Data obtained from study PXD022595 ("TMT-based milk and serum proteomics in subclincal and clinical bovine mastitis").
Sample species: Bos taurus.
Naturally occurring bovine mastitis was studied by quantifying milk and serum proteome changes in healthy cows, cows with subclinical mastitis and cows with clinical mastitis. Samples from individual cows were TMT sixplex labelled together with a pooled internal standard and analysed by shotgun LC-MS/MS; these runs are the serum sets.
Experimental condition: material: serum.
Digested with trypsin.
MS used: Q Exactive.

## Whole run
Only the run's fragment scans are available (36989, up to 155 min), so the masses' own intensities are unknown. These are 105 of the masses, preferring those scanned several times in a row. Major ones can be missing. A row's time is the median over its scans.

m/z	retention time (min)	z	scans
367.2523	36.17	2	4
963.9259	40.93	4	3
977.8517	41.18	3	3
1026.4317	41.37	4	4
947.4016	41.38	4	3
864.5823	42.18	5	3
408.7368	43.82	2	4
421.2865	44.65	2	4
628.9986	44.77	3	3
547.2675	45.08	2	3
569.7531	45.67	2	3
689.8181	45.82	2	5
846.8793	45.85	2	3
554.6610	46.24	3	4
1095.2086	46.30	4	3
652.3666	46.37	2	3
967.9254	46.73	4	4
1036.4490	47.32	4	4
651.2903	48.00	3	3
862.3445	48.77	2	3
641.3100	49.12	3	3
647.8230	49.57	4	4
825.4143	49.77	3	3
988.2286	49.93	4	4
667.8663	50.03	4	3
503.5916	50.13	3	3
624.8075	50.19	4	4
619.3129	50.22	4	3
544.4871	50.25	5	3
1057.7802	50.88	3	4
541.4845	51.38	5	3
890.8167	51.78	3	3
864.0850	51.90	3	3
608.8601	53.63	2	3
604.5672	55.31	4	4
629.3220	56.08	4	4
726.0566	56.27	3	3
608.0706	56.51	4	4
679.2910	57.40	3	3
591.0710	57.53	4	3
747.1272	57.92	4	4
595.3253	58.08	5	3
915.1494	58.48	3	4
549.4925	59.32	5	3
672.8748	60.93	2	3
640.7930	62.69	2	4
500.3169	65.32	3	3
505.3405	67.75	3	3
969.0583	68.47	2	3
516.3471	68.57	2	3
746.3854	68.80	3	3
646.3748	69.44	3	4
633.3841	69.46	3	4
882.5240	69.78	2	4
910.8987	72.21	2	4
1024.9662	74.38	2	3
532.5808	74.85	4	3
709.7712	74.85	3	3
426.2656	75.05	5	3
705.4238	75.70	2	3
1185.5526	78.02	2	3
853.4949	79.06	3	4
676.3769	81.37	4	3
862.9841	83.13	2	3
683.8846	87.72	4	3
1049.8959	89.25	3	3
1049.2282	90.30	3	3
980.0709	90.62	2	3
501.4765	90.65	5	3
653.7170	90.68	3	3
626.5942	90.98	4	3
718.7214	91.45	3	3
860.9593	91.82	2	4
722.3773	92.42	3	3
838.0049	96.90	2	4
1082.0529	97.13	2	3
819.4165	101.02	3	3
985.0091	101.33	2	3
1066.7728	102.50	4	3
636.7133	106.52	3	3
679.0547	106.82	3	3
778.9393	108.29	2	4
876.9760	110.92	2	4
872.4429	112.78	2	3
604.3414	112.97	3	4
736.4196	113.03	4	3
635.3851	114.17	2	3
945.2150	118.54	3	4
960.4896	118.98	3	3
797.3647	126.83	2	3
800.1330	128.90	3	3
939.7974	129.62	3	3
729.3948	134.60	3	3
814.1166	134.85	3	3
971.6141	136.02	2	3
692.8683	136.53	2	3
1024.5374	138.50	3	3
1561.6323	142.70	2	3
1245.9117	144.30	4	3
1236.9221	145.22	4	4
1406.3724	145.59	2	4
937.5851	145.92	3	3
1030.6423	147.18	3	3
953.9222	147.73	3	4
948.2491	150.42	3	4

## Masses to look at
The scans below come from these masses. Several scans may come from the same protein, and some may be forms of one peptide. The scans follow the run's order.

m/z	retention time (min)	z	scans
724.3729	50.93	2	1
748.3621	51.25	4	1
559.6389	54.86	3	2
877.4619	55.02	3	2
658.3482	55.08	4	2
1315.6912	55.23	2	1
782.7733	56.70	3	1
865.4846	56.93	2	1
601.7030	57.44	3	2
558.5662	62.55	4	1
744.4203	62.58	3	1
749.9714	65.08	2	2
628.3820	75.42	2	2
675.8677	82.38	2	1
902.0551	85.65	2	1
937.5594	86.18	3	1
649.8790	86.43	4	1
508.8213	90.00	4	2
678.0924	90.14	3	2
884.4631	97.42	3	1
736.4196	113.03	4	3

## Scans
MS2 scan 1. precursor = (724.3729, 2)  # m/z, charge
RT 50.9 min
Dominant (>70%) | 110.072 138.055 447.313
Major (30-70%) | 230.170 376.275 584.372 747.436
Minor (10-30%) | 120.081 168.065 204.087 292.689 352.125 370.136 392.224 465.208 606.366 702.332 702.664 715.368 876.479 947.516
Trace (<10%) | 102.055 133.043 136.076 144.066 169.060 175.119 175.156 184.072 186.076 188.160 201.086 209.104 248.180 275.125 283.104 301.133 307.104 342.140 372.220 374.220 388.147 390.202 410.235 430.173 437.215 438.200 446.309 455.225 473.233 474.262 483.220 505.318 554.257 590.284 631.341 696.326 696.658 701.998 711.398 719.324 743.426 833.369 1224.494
Peak labels: 376.275 = y1 +K[TMT6plex], 447.313 = y2 +A, 584.372 = y3 +H, 747.436 = y4 +Y, 876.479 = y5 +E, 947.516 = y6 +A, 474.262 = y6++, 631.341 = y10++, 388.147 = b5, 169.060 = b2-H2O, 283.104 = b4-H2O, 370.136 = b5-H2O, 483.220 = b6-H2O, 554.257 = b7-H2O, 102.055 = a1, 715.368 = precursor-H2O++, 201.086 = AE internal, 209.104 = HA internal, 430.173 = EYH internal, 110.072 = Imm-H, 136.076 = Imm-Y, 230.170 = tag ion
Top hit: EGGGSLAEYHAK[TMT6plex] (secure)

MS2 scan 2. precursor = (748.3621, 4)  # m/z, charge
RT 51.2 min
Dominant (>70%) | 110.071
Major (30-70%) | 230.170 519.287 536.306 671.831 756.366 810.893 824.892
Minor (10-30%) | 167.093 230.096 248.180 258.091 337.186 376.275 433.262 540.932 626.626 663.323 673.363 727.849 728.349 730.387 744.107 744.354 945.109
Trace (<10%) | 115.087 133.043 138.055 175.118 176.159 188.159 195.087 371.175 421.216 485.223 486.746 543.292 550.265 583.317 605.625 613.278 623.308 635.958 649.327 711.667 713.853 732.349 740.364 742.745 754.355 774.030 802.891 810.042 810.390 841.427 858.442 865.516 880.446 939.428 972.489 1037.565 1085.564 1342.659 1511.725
Peak labels: 376.275 = y1 +K[TMT6plex], 536.306 = y2 +C[Carbamidomethyl], 673.363 = y3 +H, 337.186 = y3++, 730.387 = y4 +G, 858.442 = y5 +Q, 972.489 = y6 +N, 486.746 = y6++, 1085.564 = y7 +L, 543.292 = y7++, 623.308 = y8++ +C[Carbamidomethyl], 1342.659 = y9 +P, 671.831 = y9++, 740.364 = y10++ +H, 865.516 = b3 +[TMT6plex]-YK[TMT6plex]D, 433.262 = b3++, 1037.565 = b5 +GD, 519.287 = b5++, 583.317 = b6++ +Q, 663.323 = b7++ +C[Carbamidomethyl], 727.849 = b8++ +E, 1511.725 = b9 +G, 756.366 = b9++, 824.892 = b10++ +H, 550.265 = b10+++, 635.958 = b12+++ +PC[Carbamidomethyl], 711.667 = b14+++ +LN, 754.355 = b15+++ +Q, 841.427 = y5-NH3, 421.216 = y5-NH3++, 744.107 = precursor-NH3++++, 167.093 = GH-CO internal, 195.087 = GH internal, 230.096 = PC[Carbamidomethyl]-CO internal, 258.091 = PC[Carbamidomethyl] internal, 371.175 = PC[Carbamidomethyl]L internal, 613.278 = PC[Carbamidomethyl]LNQ internal, 110.071 = Imm-H, 133.043 = Imm-C(cam), 230.170 = tag ion, 728.349 = b8++ 13C, 744.354 = precursor-NH3++++ 13C
Top hit: [TMT6plex]-YK[TMT6plex]DGDQC[Carbamidomethyl]EGHPC[Carbamidomethyl]LNQGHC[Carbamidomethyl]K[TMT6plex] (secure)

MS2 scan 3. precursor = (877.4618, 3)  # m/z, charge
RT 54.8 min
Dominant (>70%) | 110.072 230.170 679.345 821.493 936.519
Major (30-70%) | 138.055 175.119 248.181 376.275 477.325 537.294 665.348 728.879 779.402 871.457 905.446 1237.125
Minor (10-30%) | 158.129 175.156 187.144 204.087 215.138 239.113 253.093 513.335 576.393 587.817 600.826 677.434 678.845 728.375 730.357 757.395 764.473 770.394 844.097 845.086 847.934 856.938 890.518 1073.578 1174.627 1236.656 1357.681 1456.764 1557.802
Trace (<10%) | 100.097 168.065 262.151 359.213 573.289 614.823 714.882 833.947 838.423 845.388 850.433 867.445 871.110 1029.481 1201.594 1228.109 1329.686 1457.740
Peak labels: 376.275 = y1 +K[TMT6plex], 477.325 = y2 +T, 576.393 = y3 +V, 677.434 = y4 +T, 764.473 = y5 +S, 821.493 = y6 +G, 936.519 = y7 +D, 1073.578 = y8 +H, 537.294 = y8++, 1174.627 = y9 +T, 587.817 = y9++, 614.823 = b7++, 1357.681 = b8 +E, 679.345 = b8++, 728.879 = b9++ +V, 1557.802 = b10 +T, 779.402 = b10++, 847.934 = b11++ +H, 905.446 = b12++ +D, 770.394 = b10-H2O++, 1329.686 = a8, 871.457 = precursor-H2O+++, 239.113 = TH internal, 253.093 = HD internal, 110.072 = Imm-H, 230.170 = tag ion
Top hit: [TMT6plex]-SK[TMT6plex]GSYSC[Carbamidomethyl]EVTHDGSTVTK[TMT6plex] (favoured)

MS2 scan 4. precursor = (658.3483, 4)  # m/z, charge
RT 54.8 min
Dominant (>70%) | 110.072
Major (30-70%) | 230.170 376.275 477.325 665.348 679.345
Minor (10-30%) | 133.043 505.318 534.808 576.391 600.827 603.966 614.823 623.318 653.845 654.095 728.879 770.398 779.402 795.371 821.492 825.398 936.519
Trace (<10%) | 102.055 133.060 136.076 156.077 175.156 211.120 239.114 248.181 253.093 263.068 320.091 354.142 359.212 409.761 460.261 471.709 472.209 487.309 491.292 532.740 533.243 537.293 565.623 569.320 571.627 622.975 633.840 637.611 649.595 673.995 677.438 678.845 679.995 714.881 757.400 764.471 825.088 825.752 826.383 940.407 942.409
Peak labels: 376.275 = y1 +K[TMT6plex], 477.325 = y2 +T, 576.391 = y3 +V, 677.438 = y4 +T, 764.471 = y5 +S, 821.492 = y6 +G, 936.519 = y7 +D, 537.293 = y8++ +H, 825.398 = y13++, 409.761 = b4++, 491.292 = b5++ +Y, 534.808 = b6++ +S, 614.823 = b7++ +C[Carbamidomethyl], 679.345 = b8++ +E, 728.879 = b9++ +V, 779.402 = b10++ +T, 565.623 = b11+++ +H, 603.966 = b12+++ +D, 622.975 = b13+++ +G, 770.398 = b10-H2O++, 653.845 = precursor-H2O++++, 654.095 = precursor-NH3++++, 211.120 = TH-CO internal, 239.114 = TH internal, 253.093 = HD internal, 354.142 = THD internal, 102.055 = Imm-E, 110.072 = Imm-H, 133.043 = Imm-C(cam), 136.076 = Imm-Y, 230.170 = tag ion
Top hit: [TMT6plex]-SK[TMT6plex]GSYSC[Carbamidomethyl]EVTHDGSTVTK[TMT6plex] (favoured)

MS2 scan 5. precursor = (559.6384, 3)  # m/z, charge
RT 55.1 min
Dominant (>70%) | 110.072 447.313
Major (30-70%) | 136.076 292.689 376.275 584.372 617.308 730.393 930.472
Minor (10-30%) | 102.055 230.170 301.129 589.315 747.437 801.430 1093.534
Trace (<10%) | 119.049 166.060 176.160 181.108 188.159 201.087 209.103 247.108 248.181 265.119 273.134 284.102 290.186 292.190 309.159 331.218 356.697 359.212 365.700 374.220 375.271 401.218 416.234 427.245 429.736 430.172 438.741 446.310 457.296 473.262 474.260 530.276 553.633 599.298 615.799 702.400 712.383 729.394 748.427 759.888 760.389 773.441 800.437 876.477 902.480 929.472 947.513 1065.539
Relative to scan 1, the neutral mass is about 229.16 Da heavier. The peaks in common include that scan's y1, y2, y3, y4, y5, y6 and y6++. Moved by the same mass: scan 1's b5 to 617.308.
Peak labels: 376.275 = y1 +K[TMT6plex], 447.313 = y2 +A, 584.372 = y3 +H, 292.689 = y3++, 747.437 = y4 +Y, 374.220 = y4++, 876.477 = y5 +E, 438.741 = y5++, 947.513 = y6 +A, 474.260 = y6++, 359.212 = b1 +[TMT6plex]-E, 416.234 = b2 +G, 530.276 = b4 +GG, 617.308 = b5 +S, 730.393 = b6 +L, 801.430 = b7 +A, 930.472 = b8 +E, 1093.534 = b9 +Y, 615.799 = b10++ +H, 429.736 = y5-H2O++, 599.298 = b5-H2O, 712.383 = b6-H2O, 331.218 = a1, 589.315 = a5, 702.400 = a6, 902.480 = a8, 1065.539 = a9, 553.633 = precursor-H2O+++, 181.108 = HA-CO internal, 201.087 = AE internal, 209.103 = HA internal, 273.134 = YH-CO internal, 301.129 = YH internal, 430.172 = EYH internal, 102.055 = Imm-E, 110.072 = Imm-H, 136.076 = Imm-Y, 230.170 = tag ion
Top hit: [TMT6plex]-EGGGSLAEYHAK[TMT6plex] (secure)

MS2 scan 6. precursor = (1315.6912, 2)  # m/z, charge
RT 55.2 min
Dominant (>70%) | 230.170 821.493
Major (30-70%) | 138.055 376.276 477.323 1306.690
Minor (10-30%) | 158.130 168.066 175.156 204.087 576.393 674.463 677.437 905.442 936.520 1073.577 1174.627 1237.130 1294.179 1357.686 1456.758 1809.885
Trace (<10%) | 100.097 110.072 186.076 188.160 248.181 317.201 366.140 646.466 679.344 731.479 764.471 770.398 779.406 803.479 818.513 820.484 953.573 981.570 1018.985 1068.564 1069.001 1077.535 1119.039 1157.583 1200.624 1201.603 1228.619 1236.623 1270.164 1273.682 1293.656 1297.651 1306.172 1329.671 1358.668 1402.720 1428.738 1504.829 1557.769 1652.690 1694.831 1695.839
Peak labels: 376.276 = y1 +K[TMT6plex], 477.323 = y2 +T, 576.393 = y3 +V, 677.437 = y4 +T, 764.471 = y5 +S, 821.493 = y6 +G, 936.520 = y7 +D, 1073.577 = y8 +H, 1174.627 = y9 +T, 1273.682 = y10 +V, 1402.720 = y11 +E, 1157.583 = y17++, 317.201 = b1 +[TMT6plex]-S, 674.463 = b2 +K[TMT6plex], 731.479 = b3 +G, 818.513 = b4 +S, 981.570 = b5 +Y, 1228.619 = b7 +SC[Carbamidomethyl], 1357.686 = b8 +E, 1456.758 = b9 +V, 1557.769 = b10 +T, 779.406 = b10++, 1694.831 = b11 +H, 1809.885 = b12 +D, 905.442 = b12++, 1077.535 = b16++, 803.479 = y6-H2O, 770.398 = b10-H2O++, 1018.985 = b15-H2O++, 1069.001 = b16-NH3++, 1119.039 = b17-H2O++, 646.466 = a2, 1306.690 = precursor-H2O++, 110.072 = Imm-H, 230.170 = tag ion, 1695.839 = b11 13C
Top hit: [TMT6plex]-SK[TMT6plex]GSYSC[Carbamidomethyl]EVTHDGSTVTK[TMT6plex] (favoured)

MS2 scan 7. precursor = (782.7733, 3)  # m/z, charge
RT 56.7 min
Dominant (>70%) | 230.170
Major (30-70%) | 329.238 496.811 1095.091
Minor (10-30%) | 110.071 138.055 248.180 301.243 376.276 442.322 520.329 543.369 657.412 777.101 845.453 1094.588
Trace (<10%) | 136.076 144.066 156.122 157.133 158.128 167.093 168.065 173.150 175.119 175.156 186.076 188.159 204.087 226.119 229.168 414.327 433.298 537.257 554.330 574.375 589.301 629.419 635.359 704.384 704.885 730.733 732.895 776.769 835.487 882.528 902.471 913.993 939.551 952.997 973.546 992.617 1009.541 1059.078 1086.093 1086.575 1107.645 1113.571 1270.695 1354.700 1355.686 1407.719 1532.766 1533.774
Peak labels: 376.276 = y1 +K[TMT6plex], 433.298 = y2 +G, 520.329 = y3 +S, 635.359 = y4 +D, 992.617 = y5 +K[TMT6plex], 496.811 = y5++, 1107.645 = y6 +D, 554.330 = y6++, 1270.695 = y7 +Y, 704.384 = y8++ +H, 732.895 = y9++ +G, 845.453 = y11++ +PQ, 902.471 = y12++ +N, 952.997 = y13++ +T, 1009.541 = y14++ +I, 329.238 = b1 +[TMT6plex]-V, 442.322 = b2 +I, 543.369 = b3 +T, 657.412 = b4 +N, 882.528 = b6 +PQ, 939.551 = b7 +G, 1354.700 = b10 +HYD, 913.993 = b12++ +K[TMT6plex]D, 301.243 = a1, 414.327 = a2, 629.419 = a4, 776.769 = precursor-H2O+++, 777.101 = precursor-NH3+++, 226.119 = PQ internal, 110.071 = Imm-H, 136.076 = Imm-Y, 230.170 = tag ion, 704.885 = y8++ 13C
Top hit: [TMT6plex]-VITNPQGHYDK[TMT6plex]DSGK[TMT6plex] (secure)

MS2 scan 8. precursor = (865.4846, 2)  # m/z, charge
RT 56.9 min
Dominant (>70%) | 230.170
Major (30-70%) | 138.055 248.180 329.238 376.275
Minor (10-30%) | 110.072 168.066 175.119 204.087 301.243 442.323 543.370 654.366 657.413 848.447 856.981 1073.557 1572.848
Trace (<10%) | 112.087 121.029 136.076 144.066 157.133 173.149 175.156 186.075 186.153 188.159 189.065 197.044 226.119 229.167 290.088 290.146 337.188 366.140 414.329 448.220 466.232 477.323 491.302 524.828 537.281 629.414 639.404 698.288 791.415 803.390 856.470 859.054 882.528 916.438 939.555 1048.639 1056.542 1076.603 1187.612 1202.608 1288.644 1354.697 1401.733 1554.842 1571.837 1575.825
Relative to scan 7, the neutral mass is about 616.34 Da lighter. Recurring here: scan 7's b1, b2, b3, b4, b6, b10 and y1. Shifted by that mass, divided by the ion's charge: scan 7's y6 to 491.302 (y2 here), y7 to 654.366 (y3 here), y11++ to 537.281 (y7++ here).
Peak labels: 376.275 = y1 +K[TMT6plex], 491.302 = y2 +D, 654.366 = y3 +Y, 848.447 = y5 +GH, 1073.557 = y7 +PQ, 537.281 = y7++, 1288.644 = y9 +TN, 1401.733 = y10 +I, 329.238 = b1 +[TMT6plex]-V, 442.323 = b2 +I, 543.370 = b3 +T, 657.413 = b4 +N, 882.528 = b6 +PQ, 1076.603 = b8 +GH, 1354.697 = b10 +YD, 639.404 = b4-H2O, 301.243 = a1, 414.329 = a2, 629.414 = a4, 226.119 = PQ internal, 698.288 = PQGHYD internal, 110.072 = Imm-H, 136.076 = Imm-Y, 230.170 = tag ion
Top hit: [TMT6plex]-VITNPQGHYDK[TMT6plex] (secure)

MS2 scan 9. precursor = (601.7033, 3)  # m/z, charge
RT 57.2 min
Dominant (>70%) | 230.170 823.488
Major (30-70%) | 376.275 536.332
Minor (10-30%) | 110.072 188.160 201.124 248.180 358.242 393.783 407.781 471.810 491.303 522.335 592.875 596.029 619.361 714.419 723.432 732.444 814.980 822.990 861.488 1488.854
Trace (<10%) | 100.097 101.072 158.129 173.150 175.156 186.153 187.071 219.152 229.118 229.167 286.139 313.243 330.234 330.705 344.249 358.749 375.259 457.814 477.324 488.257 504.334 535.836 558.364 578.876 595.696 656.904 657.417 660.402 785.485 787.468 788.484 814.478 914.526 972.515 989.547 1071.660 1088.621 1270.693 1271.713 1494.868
Peak labels: 376.275 = y1 +K[TMT6plex], 491.303 = y2 +D, 619.361 = y3 +Q, 732.444 = y4 +L, 861.488 = y5 +E, 989.547 = y6 +Q, 1088.621 = y7 +V, 407.781 = b3++ +[TMT6plex]-QK[TMT6plex]V, 471.810 = b4++ +Q, 1071.660 = b5 +E, 536.332 = b5++, 592.875 = b6++ +L, 656.904 = b7++ +Q, 714.419 = b8++ +D, 972.515 = y6-NH3, 330.234 = a1, 595.696 = precursor-H2O+++, 596.029 = precursor-NH3+++, 101.072 = Imm-Q, 230.170 = tag ion
Top hit: [TMT6plex]-QK[TMT6plex]VQELQDK[TMT6plex] (secure)

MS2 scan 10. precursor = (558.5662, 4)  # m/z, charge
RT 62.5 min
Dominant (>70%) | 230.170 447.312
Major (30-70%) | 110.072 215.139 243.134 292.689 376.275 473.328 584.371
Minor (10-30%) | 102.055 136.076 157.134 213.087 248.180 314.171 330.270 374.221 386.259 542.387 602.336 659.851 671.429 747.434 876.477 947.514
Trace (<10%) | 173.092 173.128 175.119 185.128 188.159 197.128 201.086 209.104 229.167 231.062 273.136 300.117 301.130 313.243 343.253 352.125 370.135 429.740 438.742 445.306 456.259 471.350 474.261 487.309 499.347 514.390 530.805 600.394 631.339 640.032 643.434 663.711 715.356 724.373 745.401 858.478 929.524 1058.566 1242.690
Relative to scan 5, this peptide measures about 554.34 Da heavier. Shared peaks include that scan's y3, y3++, y4, y4++, y5, y5++, y6 and y6++.
Peak labels: 376.275 = y1 +K[TMT6plex], 447.312 = y2 +A, 584.371 = y3 +H, 292.689 = y3++, 747.434 = y4 +Y, 374.221 = y4++, 876.477 = y5 +E, 438.742 = y5++, 947.514 = y6 +A, 474.261 = y6++, 530.805 = y7++ +L, 631.339 = y10++ +GGS, 659.851 = y11++ +G, 724.373 = y12++ +E, 602.336 = y13+++ +K[TMT6plex], 640.032 = y14+++ +L, 663.711 = y15+++ +A, 243.134 = b2 +LE, 314.171 = b3 +A, 429.740 = y5-H2O++, 215.139 = a2, 157.134 = AL-CO internal, 173.092 = EA-CO internal, 185.128 = AL internal, 201.086 = EA internal, 209.104 = HA internal, 273.136 = YH-CO internal, 301.130 = YH internal, 471.350 = LK[TMT6plex] internal, 487.309 = K[TMT6plex]E internal, 542.387 = ALK[TMT6plex] internal, 600.394 = LK[TMT6plex]E internal, 671.429 = EALK[TMT6plex] internal, 102.055 = Imm-E, 110.072 = Imm-H, 136.076 = Imm-Y, 230.170 = tag ion
Top hit: LEALK[TMT6plex]EGGGSLAEYHAK[TMT6plex] (secure)

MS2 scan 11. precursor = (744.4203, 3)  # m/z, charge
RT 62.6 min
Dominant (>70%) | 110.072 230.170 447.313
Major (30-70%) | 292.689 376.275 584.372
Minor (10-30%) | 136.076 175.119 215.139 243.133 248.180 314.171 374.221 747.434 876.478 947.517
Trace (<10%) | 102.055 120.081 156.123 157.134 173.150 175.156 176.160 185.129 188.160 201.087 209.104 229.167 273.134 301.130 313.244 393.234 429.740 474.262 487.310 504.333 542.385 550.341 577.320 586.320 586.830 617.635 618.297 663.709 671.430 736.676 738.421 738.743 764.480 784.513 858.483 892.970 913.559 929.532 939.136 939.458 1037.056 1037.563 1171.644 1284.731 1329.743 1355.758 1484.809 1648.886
Same neutral mass as scan 10, at another charge and at about the same time. Recurring here: scan 10's y3, y3++, y4, y4++, y5, y6, y6++ and y15+++.
Peak labels: 376.275 = y1 +K[TMT6plex], 447.313 = y2 +A, 584.372 = y3 +H, 292.689 = y3++, 747.434 = y4 +Y, 374.221 = y4++, 876.478 = y5 +E, 947.517 = y6 +A, 474.262 = y6++, 663.709 = y15+++, 243.133 = b2 +LE, 314.171 = b3 +A, 784.513 = b5 +LK[TMT6plex], 913.559 = b6 +E, 1171.644 = b10, 1284.731 = b11 +L, 1484.809 = b13 +AE, 892.970 = b15++ +YH, 429.740 = y5-H2O++, 577.320 = b10-H2O++, 215.139 = a2, 738.421 = precursor-H2O+++, 738.743 = precursor-NH3+++, 157.134 = AL-CO internal, 185.129 = AL internal, 201.087 = EA internal, 209.104 = HA internal, 273.134 = YH-CO internal, 301.130 = YH internal, 487.310 = K[TMT6plex]E internal, 542.385 = ALK[TMT6plex] internal, 671.430 = EALK[TMT6plex] internal, 102.055 = Imm-E, 110.072 = Imm-H, 136.076 = Imm-Y, 230.170 = tag ion
Top hit: LEALK[TMT6plex]EGGGSLAEYHAK[TMT6plex] (secure)

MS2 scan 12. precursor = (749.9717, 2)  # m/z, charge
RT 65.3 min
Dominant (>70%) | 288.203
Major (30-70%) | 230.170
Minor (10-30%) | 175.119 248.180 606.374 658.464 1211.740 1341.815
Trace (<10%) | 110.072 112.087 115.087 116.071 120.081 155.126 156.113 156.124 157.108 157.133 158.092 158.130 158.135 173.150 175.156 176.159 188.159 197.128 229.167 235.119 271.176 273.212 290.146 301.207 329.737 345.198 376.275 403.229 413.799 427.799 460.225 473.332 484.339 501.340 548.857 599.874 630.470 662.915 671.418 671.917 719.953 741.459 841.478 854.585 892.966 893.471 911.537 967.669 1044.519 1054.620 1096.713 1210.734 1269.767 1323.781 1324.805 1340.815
Peak labels: 175.119 = y1 +R, 288.203 = y2 +L, 403.229 = y3 +D, 841.478 = y7, 599.874 = y8++ +K[TMT6plex], 301.207 = b1 +[TMT6plex]-A, 658.464 = b2 +K[TMT6plex], 854.585 = b4 +PV, 427.799 = b4++, 967.669 = b5 +L, 484.339 = b5++, 1096.713 = b6 +E, 548.857 = b6++, 1211.740 = b7 +D, 606.374 = b7++, 662.915 = b8++ +L, 157.108 = y1-H2O, 158.092 = y1-NH3, 271.176 = y2-NH3, 273.212 = a1, 630.470 = a2, 741.459 = precursor-NH3++, 197.128 = PV internal, 112.087 = Imm-R-NH3, 230.170 = tag ion
Top hit: [TMT6plex]-AK[TMT6plex]PVLEDLR (secure)

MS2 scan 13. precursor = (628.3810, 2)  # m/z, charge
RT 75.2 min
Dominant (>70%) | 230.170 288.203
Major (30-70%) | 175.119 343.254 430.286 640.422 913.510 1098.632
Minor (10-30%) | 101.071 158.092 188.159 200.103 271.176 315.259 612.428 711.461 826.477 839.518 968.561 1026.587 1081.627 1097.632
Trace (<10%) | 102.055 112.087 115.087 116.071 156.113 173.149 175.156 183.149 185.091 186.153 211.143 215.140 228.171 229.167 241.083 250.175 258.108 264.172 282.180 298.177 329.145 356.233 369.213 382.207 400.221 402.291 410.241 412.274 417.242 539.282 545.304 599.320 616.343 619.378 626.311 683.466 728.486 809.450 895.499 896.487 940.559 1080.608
Peak labels: 175.119 = y1 +R, 288.203 = y2 +L, 417.242 = y3 +E, 545.304 = y4 +Q, 616.343 = y5 +A, 826.477 = y7 +PL, 913.510 = y8 +S, 343.254 = b1 +[TMT6plex]-L, 430.286 = b2 +S, 640.422 = b4 +PL, 711.461 = b5 +A, 839.518 = b6 +Q, 968.561 = b7 +E, 158.092 = y1-NH3, 271.176 = y2-NH3, 400.221 = y3-NH3, 599.320 = y5-NH3, 809.450 = y7-NH3, 895.499 = y8-H2O, 896.487 = y8-NH3, 412.274 = b2-H2O, 315.259 = a1, 402.291 = a2, 612.428 = a4, 683.466 = a5, 940.559 = a7, 619.378 = precursor-H2O++, 183.149 = PL-CO internal, 185.091 = SP internal, 200.103 = AQ internal, 211.143 = PL internal, 258.108 = QE internal, 282.180 = PLA internal, 298.177 = SPL internal, 329.145 = AQE internal, 369.213 = SPLA internal, 410.241 = PLAQ internal, 539.282 = PLAQE internal, 101.071 = Imm-Q, 102.055 = Imm-E, 112.087 = Imm-R-NH3, 230.170 = tag ion
Top hit: [TMT6plex]-LSPLAQELR (secure)

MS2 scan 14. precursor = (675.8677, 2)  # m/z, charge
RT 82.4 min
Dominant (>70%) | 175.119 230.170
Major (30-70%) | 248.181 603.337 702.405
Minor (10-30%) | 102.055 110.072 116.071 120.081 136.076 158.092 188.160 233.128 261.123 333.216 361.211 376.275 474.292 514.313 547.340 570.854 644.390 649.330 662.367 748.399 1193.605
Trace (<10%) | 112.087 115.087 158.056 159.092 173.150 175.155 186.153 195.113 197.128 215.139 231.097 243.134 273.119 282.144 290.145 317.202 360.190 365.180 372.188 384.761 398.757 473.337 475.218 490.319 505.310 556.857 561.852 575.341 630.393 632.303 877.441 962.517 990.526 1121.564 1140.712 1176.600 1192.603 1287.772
Peak labels: 175.119 = y1 +R, 290.145 = y2 +D, 649.330 = y5 +PYV, 748.399 = y6 +V, 877.441 = y7 +E, 990.526 = y8 +L, 361.211 = b1 +[TMT6plex]-M, 474.292 = b2 +L, 603.337 = b3 +E, 702.405 = b4 +V, 962.517 = b6 +PY, 158.092 = y1-NH3, 273.119 = y2-NH3, 372.188 = y3-NH3, 632.303 = y5-NH3, 333.216 = a1, 575.341 = a3, 360.190 = VPY internal, 475.218 = PYVD internal, 102.055 = Imm-E, 112.087 = Imm-R-NH3, 136.076 = Imm-Y, 230.170 = tag ion
Top hit: [TMT6plex]-MLEVPYVDR (secure)

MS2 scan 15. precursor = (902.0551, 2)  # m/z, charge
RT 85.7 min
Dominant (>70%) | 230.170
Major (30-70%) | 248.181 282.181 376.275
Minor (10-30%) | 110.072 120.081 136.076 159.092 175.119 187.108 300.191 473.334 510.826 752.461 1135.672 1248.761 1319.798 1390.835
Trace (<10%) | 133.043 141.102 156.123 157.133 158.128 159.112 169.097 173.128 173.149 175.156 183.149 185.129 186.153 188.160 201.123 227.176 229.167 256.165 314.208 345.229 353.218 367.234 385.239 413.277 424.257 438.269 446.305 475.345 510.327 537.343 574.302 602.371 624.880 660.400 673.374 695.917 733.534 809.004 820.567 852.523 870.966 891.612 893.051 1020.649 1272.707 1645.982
Peak labels: 376.275 = y1 +K[TMT6plex], 733.534 = y2 +K[TMT6plex], 820.567 = y3 +S, 891.612 = y4 +A, 1020.649 = y5 +E, 1135.672 = y6 +D, 1248.761 = y7 +I, 624.880 = y7++, 1319.798 = y8 +A, 660.400 = y8++, 1390.835 = y9 +A, 695.917 = y9++, 752.461 = y10++ +L, 809.004 = y11++ +I, 852.523 = y12++ +S, 187.108 = b2 +VS, 300.191 = b3 +I, 413.277 = b4 +L, 169.097 = b2-H2O, 282.181 = b3-H2O, 537.343 = b6-H2O, 159.112 = a2, 893.051 = precursor-H2O++, 256.165 = LAA internal, 314.208 = SIL internal, 230.170 = tag ion
Top hit: VSILAAIDEASK[TMT6plex]K[TMT6plex] (secure)

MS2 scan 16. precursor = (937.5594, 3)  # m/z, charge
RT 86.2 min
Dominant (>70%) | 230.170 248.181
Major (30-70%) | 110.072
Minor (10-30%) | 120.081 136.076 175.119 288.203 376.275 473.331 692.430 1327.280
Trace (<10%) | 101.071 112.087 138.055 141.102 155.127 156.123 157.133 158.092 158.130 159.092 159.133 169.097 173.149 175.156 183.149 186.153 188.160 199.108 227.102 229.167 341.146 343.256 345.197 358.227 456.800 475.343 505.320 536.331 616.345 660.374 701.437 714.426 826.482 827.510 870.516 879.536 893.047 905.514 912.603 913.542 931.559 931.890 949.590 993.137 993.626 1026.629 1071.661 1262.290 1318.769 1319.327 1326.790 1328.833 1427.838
Relative to scan 9, the neutral mass is about 1007.57 Da heavier. The peaks in common include that scan's b5, b5++ and b8++.
Peak labels: 175.119 = y1 +R, 288.203 = y2 +L, 616.345 = y5 +AQE, 826.482 = y7 +PL, 692.430 = y10++ +K[TMT6plex]LS, 870.516 = y13++ +LQD, 358.227 = b1 +[TMT6plex]-Q, 1071.661 = b5, 536.331 = b5++, 1427.838 = b8 +LQD, 714.426 = b8++, 893.047 = b9++ +K[TMT6plex], 949.590 = b10++ +L, 1318.769 = b17++, 158.092 = y1-NH3, 931.559 = precursor-H2O+++, 931.890 = precursor-NH3+++, 101.071 = Imm-Q, 112.087 = Imm-R-NH3, 230.170 = tag ion
Top hit: [TMT6plex]-QK[TMT6plex]VQELQDK[TMT6plex]LSPLAQELR (secure)

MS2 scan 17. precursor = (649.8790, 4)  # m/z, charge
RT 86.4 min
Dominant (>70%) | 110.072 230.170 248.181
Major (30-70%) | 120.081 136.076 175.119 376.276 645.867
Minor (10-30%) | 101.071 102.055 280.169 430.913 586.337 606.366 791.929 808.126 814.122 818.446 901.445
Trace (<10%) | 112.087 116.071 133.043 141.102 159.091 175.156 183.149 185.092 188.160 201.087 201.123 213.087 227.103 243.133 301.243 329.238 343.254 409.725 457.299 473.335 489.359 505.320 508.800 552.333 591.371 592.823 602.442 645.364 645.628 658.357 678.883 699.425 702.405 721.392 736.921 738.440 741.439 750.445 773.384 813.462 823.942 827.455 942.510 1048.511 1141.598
Peak labels: 175.119 = y1 +R, 280.169 = y4++ +LRD, 592.823 = y10++, 552.333 = y12+++ +K[TMT6plex]L, 329.238 = b1 +[TMT6plex]-V, 457.299 = b2 +Q, 586.337 = b3 +E, 699.425 = b4 +L, 942.510 = b6 +QD, 750.445 = b9++ +K[TMT6plex]LS, 808.126 = b17+++, 741.439 = b9-H2O++, 301.243 = a1, 101.071 = Imm-Q, 102.055 = Imm-E, 112.087 = Imm-R-NH3, 230.170 = tag ion
Top hit: [TMT6plex]-VQELQDK[TMT6plex]LSPLAQELRDR (favoured)

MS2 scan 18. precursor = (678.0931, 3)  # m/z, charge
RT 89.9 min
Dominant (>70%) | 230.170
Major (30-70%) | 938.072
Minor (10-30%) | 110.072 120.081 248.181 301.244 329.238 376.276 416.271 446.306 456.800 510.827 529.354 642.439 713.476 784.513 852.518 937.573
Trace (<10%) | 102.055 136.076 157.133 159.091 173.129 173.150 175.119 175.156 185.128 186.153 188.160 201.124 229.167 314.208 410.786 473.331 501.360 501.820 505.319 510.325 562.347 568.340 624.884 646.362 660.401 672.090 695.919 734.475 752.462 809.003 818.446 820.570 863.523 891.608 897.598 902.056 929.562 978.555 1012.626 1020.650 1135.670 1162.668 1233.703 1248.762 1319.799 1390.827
Against scan 15, the neutral mass is about 229.16 Da heavier. Shared peaks include that scan's y7++, y8, y8++, y9, y9++, y10++, y11++ and y12++. Moved by the same mass: that scan's b2 to 416.271, b3 to 529.354, b4 to 642.439.
Peak labels: 376.276 = y1 +K[TMT6plex], 820.570 = y3 +SK[TMT6plex], 410.786 = y3++, 891.608 = y4 +A, 446.306 = y4++, 1020.650 = y5 +E, 510.827 = y5++, 1135.670 = y6 +D, 568.340 = y6++, 1248.762 = y7 +I, 624.884 = y7++, 1319.799 = y8 +A, 660.401 = y8++, 1390.827 = y9 +A, 695.919 = y9++, 752.462 = y10++ +L, 809.003 = y11++ +I, 852.518 = y12++ +S, 329.238 = b1 +[TMT6plex]-V, 416.271 = b2 +S, 529.354 = b3 +I, 642.439 = b4 +L, 713.476 = b5 +A, 784.513 = b6 +A, 897.598 = b7 +I, 1012.626 = b8 +D, 501.820 = y5-H2O++, 301.244 = a1, 501.360 = a3, 672.090 = precursor-H2O+++, 157.133 = LA-CO internal, 173.129 = SI-CO internal, 185.128 = LA internal, 201.124 = SI internal, 314.208 = SIL internal, 102.055 = Imm-E, 230.170 = tag ion
Top hit: [TMT6plex]-VSILAAIDEASK[TMT6plex]K[TMT6plex] (secure)

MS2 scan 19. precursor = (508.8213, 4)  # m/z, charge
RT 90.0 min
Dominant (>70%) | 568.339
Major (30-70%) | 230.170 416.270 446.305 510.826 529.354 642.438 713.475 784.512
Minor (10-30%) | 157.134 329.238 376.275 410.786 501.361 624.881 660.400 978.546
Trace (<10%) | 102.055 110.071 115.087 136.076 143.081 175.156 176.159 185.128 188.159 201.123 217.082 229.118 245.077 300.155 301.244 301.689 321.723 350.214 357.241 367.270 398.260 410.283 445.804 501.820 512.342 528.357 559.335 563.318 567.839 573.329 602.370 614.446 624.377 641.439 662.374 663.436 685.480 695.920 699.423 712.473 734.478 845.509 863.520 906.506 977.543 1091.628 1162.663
The same neutral mass as scan 18, in a different charge state and at about the same time. Recurring here: scan 18's y1, y3++, y4++, y5++, y6++, y7++, y8++ and y9++.
Peak labels: 376.275 = y1 +K[TMT6plex], 367.270 = y2++ +K[TMT6plex], 410.786 = y3++ +S, 446.305 = y4++ +A, 510.826 = y5++ +E, 568.339 = y6++ +D, 624.881 = y7++ +I, 660.400 = y8++ +A, 695.920 = y9++ +A, 329.238 = b1 +[TMT6plex]-V, 416.270 = b2 +S, 529.354 = b3 +I, 642.438 = b4 +L, 713.475 = b5 +A, 784.512 = b6 +A, 501.820 = y5-H2O++, 559.335 = y6-H2O++, 398.260 = b2-H2O, 301.244 = a1, 501.361 = a3, 614.446 = a4, 685.480 = a5, 115.087 = AA-CO internal, 143.081 = AA internal, 157.134 = LA-CO internal, 185.128 = LA internal, 201.123 = SI internal, 217.082 = DE-CO internal, 229.118 = ID internal, 245.077 = DE internal, 300.155 = AID internal, 102.055 = Imm-E, 230.170 = tag ion
Top hit: [TMT6plex]-VSILAAIDEASK[TMT6plex]K[TMT6plex] (secure)

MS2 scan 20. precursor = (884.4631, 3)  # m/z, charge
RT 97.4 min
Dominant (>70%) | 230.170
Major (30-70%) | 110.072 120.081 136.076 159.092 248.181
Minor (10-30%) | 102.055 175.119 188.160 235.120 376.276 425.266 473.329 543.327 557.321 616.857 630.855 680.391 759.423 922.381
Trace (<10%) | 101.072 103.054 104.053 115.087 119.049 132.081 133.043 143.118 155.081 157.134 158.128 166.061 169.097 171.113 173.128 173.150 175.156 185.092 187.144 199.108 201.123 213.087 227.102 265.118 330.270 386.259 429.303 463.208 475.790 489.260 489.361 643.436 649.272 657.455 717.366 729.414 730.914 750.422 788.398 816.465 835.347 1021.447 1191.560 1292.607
Peak labels: 175.119 = y1 +R, 463.208 = y4 +GC[Carbamidomethyl]A, 649.272 = y6 +GE, 835.347 = y7 +W, 922.381 = y8 +S, 1021.447 = y9 +V, 1191.560 = y11 +GI, 1292.607 = y12 +T, 425.266 = b3++ +[TMT6plex]-FK[TMT6plex]D, 475.790 = b4++ +T, 557.321 = b5++ +Y, 630.855 = b6++ +F, 680.391 = b7++ +V, 730.914 = b8++ +T, 759.423 = b9++ +G, 750.422 = b9-H2O++, 102.055 = Imm-E, 120.081 = Imm-F, 133.043 = Imm-C(cam), 136.076 = Imm-Y, 159.092 = Imm-W, 230.170 = tag ion
Top hit: [TMT6plex]-FK[TMT6plex]DTYFVTGIVSWGEGC[Carbamidomethyl]AR (secure)

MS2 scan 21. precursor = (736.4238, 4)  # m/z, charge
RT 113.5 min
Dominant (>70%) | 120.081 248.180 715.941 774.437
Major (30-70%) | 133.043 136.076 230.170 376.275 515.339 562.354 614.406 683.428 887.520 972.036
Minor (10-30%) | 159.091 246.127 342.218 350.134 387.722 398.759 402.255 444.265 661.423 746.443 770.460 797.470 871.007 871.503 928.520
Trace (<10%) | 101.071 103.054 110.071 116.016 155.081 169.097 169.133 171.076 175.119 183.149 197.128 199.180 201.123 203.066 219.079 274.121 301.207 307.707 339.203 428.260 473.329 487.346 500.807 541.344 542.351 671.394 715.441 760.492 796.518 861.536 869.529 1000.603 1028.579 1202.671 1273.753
Peak labels: none
Top hit: none found

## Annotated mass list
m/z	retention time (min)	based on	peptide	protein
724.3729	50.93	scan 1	EGGGSLAEYHAK[TMT6plex]	APOA1
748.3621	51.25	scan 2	[TMT6plex]-YK[TMT6plex]DGDQC[Carbamidomethyl]EGHPC[Carbamidomethyl]LNQGHC[Carbamidomethyl]K[TMT6plex]	F10
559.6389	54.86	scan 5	[TMT6plex]-EGGGSLAEYHAK[TMT6plex]	APOA1
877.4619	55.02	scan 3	[TMT6plex]-SK[TMT6plex]GSYSC[Carbamidomethyl]EVTHDGSTVTK[TMT6plex] (uncertain)	-
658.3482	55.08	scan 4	[TMT6plex]-SK[TMT6plex]GSYSC[Carbamidomethyl]EVTHDGSTVTK[TMT6plex] (uncertain)	-
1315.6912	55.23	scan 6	[TMT6plex]-SK[TMT6plex]GSYSC[Carbamidomethyl]EVTHDGSTVTK[TMT6plex] (uncertain)	-
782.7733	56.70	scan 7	[TMT6plex]-VITNPQGHYDK[TMT6plex]DSGK[TMT6plex]	C1QB
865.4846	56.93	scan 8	[TMT6plex]-VITNPQGHYDK[TMT6plex]	C1QB
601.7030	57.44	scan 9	[TMT6plex]-QK[TMT6plex]VQELQDK[TMT6plex]	APOA1
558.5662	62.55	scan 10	LEALK[TMT6plex]EGGGSLAEYHAK[TMT6plex]	APOA1
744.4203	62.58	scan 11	LEALK[TMT6plex]EGGGSLAEYHAK[TMT6plex]	APOA1
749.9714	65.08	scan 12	[TMT6plex]-AK[TMT6plex]PVLEDLR	APOA1
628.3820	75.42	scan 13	[TMT6plex]-LSPLAQELR	APOA1
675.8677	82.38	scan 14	[TMT6plex]-MLEVPYVDR	F10
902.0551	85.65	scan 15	VSILAAIDEASK[TMT6plex]K[TMT6plex]	APOA1
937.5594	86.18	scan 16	[TMT6plex]-QK[TMT6plex]VQELQDK[TMT6plex]LSPLAQELR	APOA1
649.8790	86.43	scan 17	[TMT6plex]-VQELQDK[TMT6plex]LSPLAQELRDR (uncertain)	APOA1, if the peptide is right
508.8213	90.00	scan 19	[TMT6plex]-VSILAAIDEASK[TMT6plex]K[TMT6plex]	APOA1
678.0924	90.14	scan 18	[TMT6plex]-VSILAAIDEASK[TMT6plex]K[TMT6plex]	APOA1
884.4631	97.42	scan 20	[TMT6plex]-FK[TMT6plex]DTYFVTGIVSWGEGC[Carbamidomethyl]AR	F10
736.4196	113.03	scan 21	unknown	-

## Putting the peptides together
- Scans 1, 5, 9, 10, 11, 12, 13, 15, 16, 18 and 19: 7 peptides of Apolipoprotein A-I (APOA1, P15497). These scans cover residues 155-172, 201-217, 229-237 and 249-261 of its 265 residues. Scan 17 may belong here too.
- Scans 2, 14 and 20: 3 peptides of Coagulation factor X (F10, P00743). These scans cover residues 84-102, 378-386 and 426-444 of its 492 residues.
- Scans 7 and 8: 2 peptides of Complement C1q B chain (C1QB, A0AAA9TM63). These scans cover residues 141-155 of its 246 residues.